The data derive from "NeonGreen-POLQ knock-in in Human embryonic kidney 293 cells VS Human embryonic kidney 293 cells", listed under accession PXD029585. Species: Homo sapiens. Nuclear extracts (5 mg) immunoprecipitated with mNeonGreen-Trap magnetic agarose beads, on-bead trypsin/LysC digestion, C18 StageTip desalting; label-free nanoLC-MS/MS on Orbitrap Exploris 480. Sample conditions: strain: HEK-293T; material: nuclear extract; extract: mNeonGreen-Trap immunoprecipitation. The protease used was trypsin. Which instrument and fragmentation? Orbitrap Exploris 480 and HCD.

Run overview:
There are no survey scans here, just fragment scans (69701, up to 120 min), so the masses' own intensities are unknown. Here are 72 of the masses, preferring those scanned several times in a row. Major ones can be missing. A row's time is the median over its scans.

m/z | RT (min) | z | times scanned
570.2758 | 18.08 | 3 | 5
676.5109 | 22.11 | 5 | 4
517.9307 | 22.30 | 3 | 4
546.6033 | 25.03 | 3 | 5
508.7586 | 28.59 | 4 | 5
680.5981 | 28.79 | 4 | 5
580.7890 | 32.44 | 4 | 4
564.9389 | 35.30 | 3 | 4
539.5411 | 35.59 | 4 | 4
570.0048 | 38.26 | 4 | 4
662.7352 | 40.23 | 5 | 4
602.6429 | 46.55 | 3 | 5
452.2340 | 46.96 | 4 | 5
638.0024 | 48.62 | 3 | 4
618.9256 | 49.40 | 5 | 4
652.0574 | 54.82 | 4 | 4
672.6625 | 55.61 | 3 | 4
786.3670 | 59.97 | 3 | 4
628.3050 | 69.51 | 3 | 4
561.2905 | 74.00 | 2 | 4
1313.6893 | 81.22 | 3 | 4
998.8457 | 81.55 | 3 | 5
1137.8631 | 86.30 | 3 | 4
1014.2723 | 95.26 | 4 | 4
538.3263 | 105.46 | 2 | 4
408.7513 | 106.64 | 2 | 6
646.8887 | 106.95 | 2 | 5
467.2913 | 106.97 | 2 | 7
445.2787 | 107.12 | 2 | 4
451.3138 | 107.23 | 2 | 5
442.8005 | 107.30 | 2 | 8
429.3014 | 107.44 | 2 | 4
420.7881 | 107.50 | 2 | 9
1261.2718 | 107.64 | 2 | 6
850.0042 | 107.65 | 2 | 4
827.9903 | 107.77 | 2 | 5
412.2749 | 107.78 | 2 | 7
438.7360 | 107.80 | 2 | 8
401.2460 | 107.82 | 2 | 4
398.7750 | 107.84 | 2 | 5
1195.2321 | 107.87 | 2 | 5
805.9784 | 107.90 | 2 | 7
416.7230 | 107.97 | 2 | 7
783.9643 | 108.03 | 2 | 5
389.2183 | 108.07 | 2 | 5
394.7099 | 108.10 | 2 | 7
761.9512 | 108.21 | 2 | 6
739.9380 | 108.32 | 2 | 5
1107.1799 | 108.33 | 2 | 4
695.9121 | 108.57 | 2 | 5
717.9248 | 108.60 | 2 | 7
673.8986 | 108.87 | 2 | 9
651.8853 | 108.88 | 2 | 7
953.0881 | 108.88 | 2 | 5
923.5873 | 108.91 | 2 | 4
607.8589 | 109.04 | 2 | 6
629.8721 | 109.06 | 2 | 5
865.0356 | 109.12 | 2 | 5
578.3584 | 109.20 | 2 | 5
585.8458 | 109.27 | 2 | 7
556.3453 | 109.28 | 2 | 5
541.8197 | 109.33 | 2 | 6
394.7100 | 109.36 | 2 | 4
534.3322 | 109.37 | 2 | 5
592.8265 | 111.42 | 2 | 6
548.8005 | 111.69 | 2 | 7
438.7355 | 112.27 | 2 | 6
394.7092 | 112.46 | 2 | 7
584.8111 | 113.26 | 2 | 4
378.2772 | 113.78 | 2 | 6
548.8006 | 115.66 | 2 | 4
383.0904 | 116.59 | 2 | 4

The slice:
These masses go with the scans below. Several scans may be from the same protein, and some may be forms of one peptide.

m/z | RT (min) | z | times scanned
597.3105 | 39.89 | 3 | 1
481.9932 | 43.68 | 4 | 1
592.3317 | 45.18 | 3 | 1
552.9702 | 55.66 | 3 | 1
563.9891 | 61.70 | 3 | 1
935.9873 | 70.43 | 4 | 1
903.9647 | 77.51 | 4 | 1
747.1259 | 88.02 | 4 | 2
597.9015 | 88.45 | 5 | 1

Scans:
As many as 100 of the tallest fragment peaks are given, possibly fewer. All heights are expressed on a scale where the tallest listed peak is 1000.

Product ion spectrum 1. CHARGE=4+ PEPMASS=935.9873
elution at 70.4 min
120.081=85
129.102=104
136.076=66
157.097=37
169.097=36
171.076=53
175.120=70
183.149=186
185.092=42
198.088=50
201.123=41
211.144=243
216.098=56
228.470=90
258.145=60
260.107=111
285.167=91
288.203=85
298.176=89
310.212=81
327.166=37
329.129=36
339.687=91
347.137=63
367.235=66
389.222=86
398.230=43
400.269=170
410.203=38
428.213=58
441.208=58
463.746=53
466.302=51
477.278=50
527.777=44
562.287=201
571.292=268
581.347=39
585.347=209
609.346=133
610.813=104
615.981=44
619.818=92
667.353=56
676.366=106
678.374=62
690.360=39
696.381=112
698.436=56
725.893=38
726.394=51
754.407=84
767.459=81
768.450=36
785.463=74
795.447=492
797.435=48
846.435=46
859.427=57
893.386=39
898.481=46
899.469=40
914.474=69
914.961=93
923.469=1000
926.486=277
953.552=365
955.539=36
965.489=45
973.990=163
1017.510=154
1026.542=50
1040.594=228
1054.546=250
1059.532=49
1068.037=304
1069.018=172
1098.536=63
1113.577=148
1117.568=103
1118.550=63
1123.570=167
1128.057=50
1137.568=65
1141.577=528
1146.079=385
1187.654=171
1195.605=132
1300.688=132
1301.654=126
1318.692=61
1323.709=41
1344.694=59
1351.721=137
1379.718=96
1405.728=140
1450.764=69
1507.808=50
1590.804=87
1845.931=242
Explained peaks: 400.269 is y3, 585.347 is y5, 698.436 is y6, 785.463 is y7, 953.552 is y9, 477.278 is y9^2, 1040.594 is y10, 1187.654 is y11, 1318.692 is y12, 1405.728 is y13, 1590.804 is y15, 846.435 is y16^2, 1845.931 is y18, 923.469 is y18^2, 615.981 is y18^3, 973.990 is y19^2, 1017.510 is y20^2, 1068.037 is y21^2, 1117.568 is y22^2, 1146.079 is y23^2, 1195.605 is y24^2, 1300.688 is y26^2, 285.167 is b2, 609.346 is b5, 696.381 is b6, 795.447 is b7, 398.230 is b7^2, 926.486 is b8, 463.746 is b8^2, 1054.546 is b9, 527.777 is b9^2, 1141.577 is b10, 571.292 is b10^2, 619.818 is b11^2, 1351.721 is b12, 676.366 is b12^2, 725.893 is b13^2, 1507.808 is b14, 754.407 is b14^2, 129.102 is y1-H2O, 767.459 is y7-H2O, 1301.654 is y12-NH3, 914.474 is y18-H2O^2, 914.961 is y18-NH3^2, 965.489 is y19-NH3^2, 1059.532 is y21-NH3^2, 1137.568 is y23-NH3^2, 678.374 is b6-H2O, 339.687 is b6-H2O^2, 389.222 is b7-H2O^2, 1123.570 is b10-H2O, 562.287 is b10-H2O^2, 610.813 is b11-H2O^2, 667.353 is b12-H2O^2, 1113.577 is a10, 157.097 is int(VG), 169.097 is int(PA), 183.149 is int(PL-CO), 185.092 is int(SP), 198.088 is int(QS-H2O), 201.123 is int(IS), 211.144 is int(PL), 216.098 is int(QS), 258.145 is int(GVT), 260.107 is int(MQ), 298.176 is int(SPL), 310.212 is int(PLV), 329.129 is int(MQS-H2O), 347.137 is int(MQS), 367.235 is int(PLVG), 441.208 is int(PGTGQ), 466.302 is int(PLVGV), 120.081 is immonium F, 726.394 is b13^2 iso1
Interpretation: RQPNISVMQSPLVGVTSTPGTGQSMFSPASIGQPRK
Match probability: 0.99
Protein: Nucleoporin NUP35 (NUP35, Q8NFH5)

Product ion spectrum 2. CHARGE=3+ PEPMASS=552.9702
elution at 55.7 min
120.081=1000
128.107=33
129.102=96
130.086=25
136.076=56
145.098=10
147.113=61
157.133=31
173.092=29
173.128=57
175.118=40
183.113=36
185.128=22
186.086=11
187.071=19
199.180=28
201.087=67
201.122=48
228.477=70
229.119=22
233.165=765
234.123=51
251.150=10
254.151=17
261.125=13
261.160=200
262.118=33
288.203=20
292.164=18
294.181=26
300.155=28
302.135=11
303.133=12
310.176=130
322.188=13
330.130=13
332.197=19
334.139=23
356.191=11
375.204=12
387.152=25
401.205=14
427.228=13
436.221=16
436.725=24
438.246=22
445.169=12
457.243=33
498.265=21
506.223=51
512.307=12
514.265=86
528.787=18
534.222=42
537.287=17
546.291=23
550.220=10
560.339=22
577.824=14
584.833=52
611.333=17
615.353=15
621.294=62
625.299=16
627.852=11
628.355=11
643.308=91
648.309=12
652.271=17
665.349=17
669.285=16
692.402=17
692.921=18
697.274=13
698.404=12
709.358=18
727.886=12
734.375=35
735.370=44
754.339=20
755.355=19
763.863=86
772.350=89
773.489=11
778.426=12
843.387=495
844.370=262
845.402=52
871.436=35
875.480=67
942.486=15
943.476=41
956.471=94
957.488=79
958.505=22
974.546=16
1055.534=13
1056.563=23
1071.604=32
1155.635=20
Explained peaks: 175.118 is y1, 537.287 is y5, 665.349 is y6, 778.426 is y7, 875.480 is y8, 438.246 is y8^2, 974.546 is y9, 1071.604 is y10, 584.833 is y11^2, 698.404 is y13^2, 262.118 is b2, 375.204 is b3, 648.309 is y6-NH3, 234.123 is a2, 294.181 is int(PPV), 120.081 is immonium F
Interpretation: NFINPPVPLQGPHAR
Match probability: 0.99
Protein: Jerky protein homolog (JRK, O75564)
Probable second peptide in the scan: VTAEVVLAHLGGGSTSR (3+), giving 201.122 is b2, 401.205 is b4, 621.294 is y7, 734.375 is y8, 871.436 is y9

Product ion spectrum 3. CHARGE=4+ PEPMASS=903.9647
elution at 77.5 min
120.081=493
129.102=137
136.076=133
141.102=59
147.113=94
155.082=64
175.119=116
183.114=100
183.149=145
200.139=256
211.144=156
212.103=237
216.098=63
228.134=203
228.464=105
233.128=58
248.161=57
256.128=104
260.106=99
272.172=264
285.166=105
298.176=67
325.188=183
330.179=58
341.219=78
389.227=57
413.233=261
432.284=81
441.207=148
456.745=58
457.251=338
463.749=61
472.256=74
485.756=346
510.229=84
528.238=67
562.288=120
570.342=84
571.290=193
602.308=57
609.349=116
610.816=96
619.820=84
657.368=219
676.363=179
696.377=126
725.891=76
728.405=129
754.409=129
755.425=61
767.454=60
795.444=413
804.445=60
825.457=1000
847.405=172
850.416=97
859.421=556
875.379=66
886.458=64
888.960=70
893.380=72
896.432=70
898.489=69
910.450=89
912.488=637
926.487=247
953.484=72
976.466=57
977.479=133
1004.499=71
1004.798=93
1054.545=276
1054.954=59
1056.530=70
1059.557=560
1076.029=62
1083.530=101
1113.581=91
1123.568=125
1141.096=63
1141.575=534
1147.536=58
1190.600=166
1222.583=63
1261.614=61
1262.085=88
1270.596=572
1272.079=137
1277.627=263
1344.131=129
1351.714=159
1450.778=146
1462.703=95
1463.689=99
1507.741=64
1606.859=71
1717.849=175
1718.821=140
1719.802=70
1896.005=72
Relative to scan 1, this peptide measures about 128.09 Da lighter. The peaks in common include scan 1's b9, b10, b10^2, b11^2, b12, b12^2, b13^2 and b14^2. Shifted by that mass: scan 1's y3 to 272.172 (y2 here), y5 to 457.251 (y4 here), y6 to 570.342 (y5 here), y7 to 657.368 (y6 here), y9 to 825.457 (y8 here).
Explained peaks: 175.119 is y1, 272.172 is y2, 457.251 is y4, 570.342 is y5, 657.368 is y6, 728.405 is y7, 825.457 is y8, 413.233 is y8^2, 912.488 is y9, 456.745 is y9^2, 1059.557 is y10, 1190.600 is y11, 1277.627 is y12, 1462.703 is y14, 1717.849 is y17, 859.421 is y17^2, 285.166 is b2, 609.349 is b5, 696.377 is b6, 795.444 is b7, 926.487 is b8, 463.749 is b8^2, 1054.545 is b9, 1141.575 is b10, 571.290 is b10^2, 619.820 is b11^2, 1351.714 is b12, 676.363 is b12^2, 1450.778 is b13, 725.891 is b13^2, 754.409 is b14^2, 1606.859 is b15, 1896.005 is b18, 850.416 is y17-H2O^2, 389.227 is b7-H2O^2, 1123.568 is b10-H2O, 562.288 is b10-H2O^2, 610.816 is b11-H2O^2, 767.454 is a7, 898.489 is a8, 1113.581 is a10, 155.082 is int(PG), 183.149 is int(PL-CO), 200.139 is int(NI-CO), 211.144 is int(PL), 212.103 is int(PN), 216.098 is int(QS), 228.134 is int(NI), 256.128 is int(TPG), 260.106 is int(MQ), 298.176 is int(SPL), 325.188 is int(PNI), 441.207 is int(PGTGQ), 528.238 is int(PGTGQS), 120.081 is immonium F
Interpretation: RQPNISVMQSPLVGVTSTPGTGQSMFSPASIGQPR
Match probability: 0.99
Protein: Nucleoporin NUP35 (NUP35, Q8NFH5)

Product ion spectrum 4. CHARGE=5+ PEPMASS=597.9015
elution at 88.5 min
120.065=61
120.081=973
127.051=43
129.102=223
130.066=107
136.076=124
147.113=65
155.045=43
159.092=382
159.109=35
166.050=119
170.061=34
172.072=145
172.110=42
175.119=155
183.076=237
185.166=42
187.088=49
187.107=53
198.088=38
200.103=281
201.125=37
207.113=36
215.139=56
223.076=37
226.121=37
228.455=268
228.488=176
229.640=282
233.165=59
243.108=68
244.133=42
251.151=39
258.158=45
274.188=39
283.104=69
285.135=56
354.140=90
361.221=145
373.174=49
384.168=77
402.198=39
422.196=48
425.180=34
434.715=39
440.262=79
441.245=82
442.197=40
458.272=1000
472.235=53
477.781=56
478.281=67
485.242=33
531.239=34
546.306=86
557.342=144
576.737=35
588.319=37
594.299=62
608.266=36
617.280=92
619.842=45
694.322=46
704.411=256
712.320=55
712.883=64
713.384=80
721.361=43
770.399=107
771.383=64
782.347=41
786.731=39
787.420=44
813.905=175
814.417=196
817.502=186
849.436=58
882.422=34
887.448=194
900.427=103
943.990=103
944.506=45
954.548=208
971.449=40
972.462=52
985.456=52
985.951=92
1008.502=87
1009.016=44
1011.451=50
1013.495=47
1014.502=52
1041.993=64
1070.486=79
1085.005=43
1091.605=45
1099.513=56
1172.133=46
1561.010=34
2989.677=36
Explained peaks: 175.119 is y1, 274.188 is y2, 361.221 is y3, 458.272 is y4, 229.640 is y4^2, 557.342 is y5, 704.411 is y6, 817.502 is y7, 954.548 is y8, 477.781 is y8^2, 1091.605 is y9, 546.306 is y9^2, 619.842 is y10^2, 712.883 is y11^2, 770.399 is y12^2, 813.905 is y13^2, 887.448 is y14^2, 943.990 is y15^2, 1008.502 is y16^2, 786.731 is y19^3, 200.103 is b2, 442.197 is b5, 1099.513 is b10, 1085.005 is b18^2, 440.262 is y4-H2O, 441.245 is y4-NH3, 183.076 is b2-NH3, 354.140 is b4-NH3, 425.180 is b5-NH3, 172.110 is a2, 594.299 is prec-H2O^5, 172.072 is int(GN), 187.107 is int(SV), 243.108 is int(GNA), 251.151 is int(HI), 285.135 is int(FH), 373.174 is int(DKE), 422.196 is int(FHH), 120.081 is immonium F, 159.092 is immonium W, 478.281 is y8^2 iso1, 713.384 is y11^2 iso1
Interpretation: AQGNAWVDKEIFSDWFHHIFVPSVR
Match probability: 0.99
Protein: Jerky protein homolog (JRK, O75564)

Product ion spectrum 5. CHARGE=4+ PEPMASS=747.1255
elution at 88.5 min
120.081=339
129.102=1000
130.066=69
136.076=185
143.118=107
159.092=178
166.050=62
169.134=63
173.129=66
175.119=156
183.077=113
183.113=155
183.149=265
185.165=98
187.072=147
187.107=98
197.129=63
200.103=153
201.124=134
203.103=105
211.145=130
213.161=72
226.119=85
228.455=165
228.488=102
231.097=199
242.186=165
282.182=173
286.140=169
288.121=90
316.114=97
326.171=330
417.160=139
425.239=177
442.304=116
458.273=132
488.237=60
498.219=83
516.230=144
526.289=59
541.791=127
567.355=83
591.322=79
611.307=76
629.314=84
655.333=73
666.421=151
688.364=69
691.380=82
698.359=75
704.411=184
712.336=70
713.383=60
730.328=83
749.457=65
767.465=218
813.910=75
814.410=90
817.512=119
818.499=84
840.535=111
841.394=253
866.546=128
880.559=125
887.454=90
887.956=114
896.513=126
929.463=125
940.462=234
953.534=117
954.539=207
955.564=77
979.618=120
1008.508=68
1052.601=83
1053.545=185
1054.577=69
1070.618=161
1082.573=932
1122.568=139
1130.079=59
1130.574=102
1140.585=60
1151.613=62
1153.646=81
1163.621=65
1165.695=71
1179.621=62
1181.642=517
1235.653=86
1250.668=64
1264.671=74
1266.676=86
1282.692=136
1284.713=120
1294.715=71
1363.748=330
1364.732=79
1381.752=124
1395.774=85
Same neutral mass as scan 4, in a different charge state and at about the same time. Recurring here: that scan's b2, y1, y4, y6, y8, y13^2, y14^2 and y16^2.
Explained peaks: 175.119 is y1, 458.273 is y4, 704.411 is y6, 954.539 is y8, 813.910 is y13^2, 887.454 is y14^2, 1008.508 is y16^2, 1130.079 is y18^2, 1179.621 is y19^2, 929.463 is y23^3, 200.103 is b2, 183.077 is b2-NH3, 120.081 is immonium F, 159.092 is immonium W, 814.410 is y13^2 iso1, 887.956 is y14^2 iso1, 1130.574 is y18^2 iso1
Interpretation: AQGNAWVDKEIFSDWFHHIFVPSVR
Match probability: 0.90
Protein: Jerky protein homolog (JRK, O75564)

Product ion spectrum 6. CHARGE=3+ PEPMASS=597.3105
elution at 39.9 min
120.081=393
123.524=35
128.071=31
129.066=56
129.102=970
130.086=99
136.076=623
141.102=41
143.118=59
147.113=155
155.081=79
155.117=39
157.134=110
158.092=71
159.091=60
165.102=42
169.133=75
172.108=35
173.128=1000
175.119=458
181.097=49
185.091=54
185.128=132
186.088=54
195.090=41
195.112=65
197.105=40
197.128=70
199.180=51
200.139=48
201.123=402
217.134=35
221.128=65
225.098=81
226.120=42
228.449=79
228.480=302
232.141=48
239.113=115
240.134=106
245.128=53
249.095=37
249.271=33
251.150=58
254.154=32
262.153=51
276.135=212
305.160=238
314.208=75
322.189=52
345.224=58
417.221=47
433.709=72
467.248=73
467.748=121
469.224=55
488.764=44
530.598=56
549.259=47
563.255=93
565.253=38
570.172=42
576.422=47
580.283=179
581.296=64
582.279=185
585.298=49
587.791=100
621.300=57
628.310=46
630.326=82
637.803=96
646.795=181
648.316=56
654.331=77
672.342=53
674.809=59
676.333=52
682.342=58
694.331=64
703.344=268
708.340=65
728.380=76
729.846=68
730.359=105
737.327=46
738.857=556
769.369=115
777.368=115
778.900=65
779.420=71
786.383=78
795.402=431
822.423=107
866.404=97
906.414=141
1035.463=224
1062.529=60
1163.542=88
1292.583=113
Explained peaks: 147.113 is y1, 777.368 is y6, 906.414 is y7, 1035.463 is y8, 1163.542 is y9, 582.279 is y9^2, 1292.583 is y10, 646.795 is y10^2, 703.344 is y11^2, 738.857 is y12^2, 795.402 is y13^2, 201.123 is b2, 314.208 is b3, 778.900 is b13^2, 822.423 is b14^2, 129.102 is y1-H2O, 130.086 is y1-NH3, 630.326 is y5-H2O, 637.803 is y10-H2O^2, 694.331 is y11-H2O^2, 729.846 is y12-H2O^2, 730.359 is y12-NH3^2, 173.128 is a2
Interpretation: SLLALEKEEEEERSK
Match probability: 0.99
Protein: Disheveled-associated activator of morphogenesis 1 (DAAM1, Q9Y4D1)

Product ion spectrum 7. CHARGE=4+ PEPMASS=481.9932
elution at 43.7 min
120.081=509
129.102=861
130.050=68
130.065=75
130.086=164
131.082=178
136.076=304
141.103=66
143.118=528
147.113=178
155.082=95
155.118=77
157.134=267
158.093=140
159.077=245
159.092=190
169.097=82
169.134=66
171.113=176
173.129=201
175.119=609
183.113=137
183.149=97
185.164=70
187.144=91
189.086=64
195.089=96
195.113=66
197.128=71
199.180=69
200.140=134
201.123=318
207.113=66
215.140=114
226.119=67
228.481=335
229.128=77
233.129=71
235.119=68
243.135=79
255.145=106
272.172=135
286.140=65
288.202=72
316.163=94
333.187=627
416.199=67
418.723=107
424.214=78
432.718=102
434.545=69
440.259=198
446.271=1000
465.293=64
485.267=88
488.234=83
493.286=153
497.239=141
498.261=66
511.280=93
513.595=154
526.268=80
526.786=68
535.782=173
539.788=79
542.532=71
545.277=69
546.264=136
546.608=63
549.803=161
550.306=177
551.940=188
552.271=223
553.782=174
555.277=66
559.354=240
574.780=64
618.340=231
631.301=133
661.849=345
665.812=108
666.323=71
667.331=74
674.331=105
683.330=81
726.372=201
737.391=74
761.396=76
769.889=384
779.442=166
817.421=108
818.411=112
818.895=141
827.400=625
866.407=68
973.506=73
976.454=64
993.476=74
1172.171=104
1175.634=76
Explained peaks: 175.119 is y1, 272.172 is y2, 440.259 is y4, 779.442 is y7, 549.803 is y9^2, 618.340 is y10^2, 661.849 is y11^2, 726.372 is y12^2, 769.889 is y13^2, 513.595 is y13^3, 159.077 is b2, 827.400 is b15^2, 551.940 is b15^3, 158.093 is y1-NH3, 255.145 is y2-NH3, 333.187 is y6-NH3^2, 818.895 is b15-NH3^2, 131.082 is a2, 286.140 is int(GLD), 546.264 is int(YRPE), 136.076 is immonium Y, 550.306 is y9^2 iso1, 552.271 is b15^3 iso1
Interpretation: TGLDSESHYRPELPAPR
Match probability: 0.99
Protein: Phosphatidylinositol 3-kinase regulatory subunit beta (PIK3R2, O00459)

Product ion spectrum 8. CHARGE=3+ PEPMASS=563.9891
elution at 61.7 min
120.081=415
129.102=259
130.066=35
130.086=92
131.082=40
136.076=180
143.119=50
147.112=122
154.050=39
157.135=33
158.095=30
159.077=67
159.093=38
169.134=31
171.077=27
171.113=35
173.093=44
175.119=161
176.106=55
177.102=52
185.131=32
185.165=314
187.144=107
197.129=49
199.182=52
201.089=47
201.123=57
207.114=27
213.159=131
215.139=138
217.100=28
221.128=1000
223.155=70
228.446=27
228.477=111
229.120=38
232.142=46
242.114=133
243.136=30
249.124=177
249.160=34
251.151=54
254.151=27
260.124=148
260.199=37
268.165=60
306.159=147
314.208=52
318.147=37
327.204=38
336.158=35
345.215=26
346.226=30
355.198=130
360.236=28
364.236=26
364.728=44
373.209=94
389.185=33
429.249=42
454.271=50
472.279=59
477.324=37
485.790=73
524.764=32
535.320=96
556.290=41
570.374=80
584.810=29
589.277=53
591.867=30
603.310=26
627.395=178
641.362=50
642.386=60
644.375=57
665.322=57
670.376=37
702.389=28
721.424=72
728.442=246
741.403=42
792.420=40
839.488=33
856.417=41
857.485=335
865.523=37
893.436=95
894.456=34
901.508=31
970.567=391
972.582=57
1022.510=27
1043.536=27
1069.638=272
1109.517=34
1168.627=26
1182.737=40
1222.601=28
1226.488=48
Explained peaks: 175.119 is y1, 232.142 is y2, 360.236 is y3, 570.374 is y5, 627.395 is y6, 728.442 is y7, 364.728 is y7^2, 857.485 is y8, 429.249 is y8^2, 970.567 is y9, 485.790 is y9^2, 1069.638 is y10, 535.320 is y10^2, 1182.737 is y11, 591.867 is y11^2, 642.386 is y12^2, 721.424 is y14^2, 249.124 is b2, 336.158 is b3, 158.095 is y1-NH3, 318.147 is b3-H2O, 389.185 is b4-H2O, 603.310 is b6-H2O, 702.389 is b7-H2O, 221.128 is a2, 131.082 is int(SA-CO), 159.077 is int(SA), 173.093 is int(AT), 185.165 is int(IV-CO), 187.144 is int(TI-CO), 197.129 is int(TI-H2O), 213.159 is int(IV), 215.139 is int(TI), 242.114 is int(SAT-H2O), 243.136 is int(IE), 260.124 is int(SAT), 268.165 is int(GPL), 314.208 is int(TIV), 373.209 is int(SATI), 120.081 is immonium F
Interpretation: TFSATIVIETGPLKGR
Match probability: 0.99
Protein: DNA/RNA-binding protein KIN17 (KIN, O60870)

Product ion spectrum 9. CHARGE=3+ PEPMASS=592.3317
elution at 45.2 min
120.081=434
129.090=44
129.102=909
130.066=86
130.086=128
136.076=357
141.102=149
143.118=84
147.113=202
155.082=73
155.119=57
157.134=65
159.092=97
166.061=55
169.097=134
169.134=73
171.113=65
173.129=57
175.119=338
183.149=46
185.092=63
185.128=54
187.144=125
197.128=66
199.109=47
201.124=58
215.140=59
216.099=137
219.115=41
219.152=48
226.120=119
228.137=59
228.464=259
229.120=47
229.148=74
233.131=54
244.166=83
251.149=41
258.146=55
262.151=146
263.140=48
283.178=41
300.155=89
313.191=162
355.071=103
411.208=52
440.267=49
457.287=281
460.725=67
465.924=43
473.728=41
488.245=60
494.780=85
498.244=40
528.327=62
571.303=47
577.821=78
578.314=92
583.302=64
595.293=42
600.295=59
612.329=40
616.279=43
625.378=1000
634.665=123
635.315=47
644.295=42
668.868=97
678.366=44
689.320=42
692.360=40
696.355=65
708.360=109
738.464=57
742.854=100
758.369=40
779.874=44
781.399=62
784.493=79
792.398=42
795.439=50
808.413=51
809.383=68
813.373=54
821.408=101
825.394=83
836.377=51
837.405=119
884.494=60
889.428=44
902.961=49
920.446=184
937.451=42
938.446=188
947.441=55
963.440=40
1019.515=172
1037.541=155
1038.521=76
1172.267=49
Explained peaks: 175.119 is y1, 457.287 is y4, 229.148 is y4^2, 528.327 is y5, 625.378 is y6, 313.191 is y6^2, 738.464 is y7, 229.120 is b2, 595.293 is b5, 708.360 is b6, 837.405 is b7, 938.446 is b8, 1037.541 is b9, 440.267 is y4-NH3, 920.446 is b8-H2O, 460.725 is b8-H2O^2, 1019.515 is b9-H2O, 201.124 is a2, 226.120 is int(APG), 283.178 is int(PGK)
Interpretation: LDQTHLETVIPAPGKR
Match probability: 0.99
Protein: DNA/RNA-binding protein KIN17 (KIN, O60870)

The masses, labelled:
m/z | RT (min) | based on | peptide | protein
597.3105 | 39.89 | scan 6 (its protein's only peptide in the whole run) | SLLALEKEEEEERSK | DAAM1 (rests on one peptide)
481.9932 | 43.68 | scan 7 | TGLDSESHYRPELPAPR | PIK3R2
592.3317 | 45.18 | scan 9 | LDQTHLETVIPAPGKR | KIN
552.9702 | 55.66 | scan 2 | NFINPPVPLQGPHAR | JRK
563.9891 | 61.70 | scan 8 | TFSATIVIETGPLKGR | KIN
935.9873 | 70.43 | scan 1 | RQPNISVMQSPLVGVTSTPGTGQSMFSPASIGQPRK | NUP35
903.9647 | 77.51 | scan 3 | RQPNISVMQSPLVGVTSTPGTGQSMFSPASIGQPR | NUP35
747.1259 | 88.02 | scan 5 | AQGNAWVDKEIFSDWFHHIFVPSVR | JRK
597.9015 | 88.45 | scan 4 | AQGNAWVDKEIFSDWFHHIFVPSVR | JRK

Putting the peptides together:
- Scans 1 and 3: 2 peptides of Nucleoporin NUP35 (NUP35, Q8NFH5). These scans cover residues 112-147 of its 326 residues.
- Scans 2, 4 and 5: 2 peptides of Jerky protein homolog (JRK, O75564). These scans cover residues 256-280 and 342-356 of its 556 residues.
- Scans 8 and 9: 2 peptides of DNA/RNA-binding protein KIN17 (KIN, O60870). These scans cover residues 327-342 and 364-379 of its 393 residues.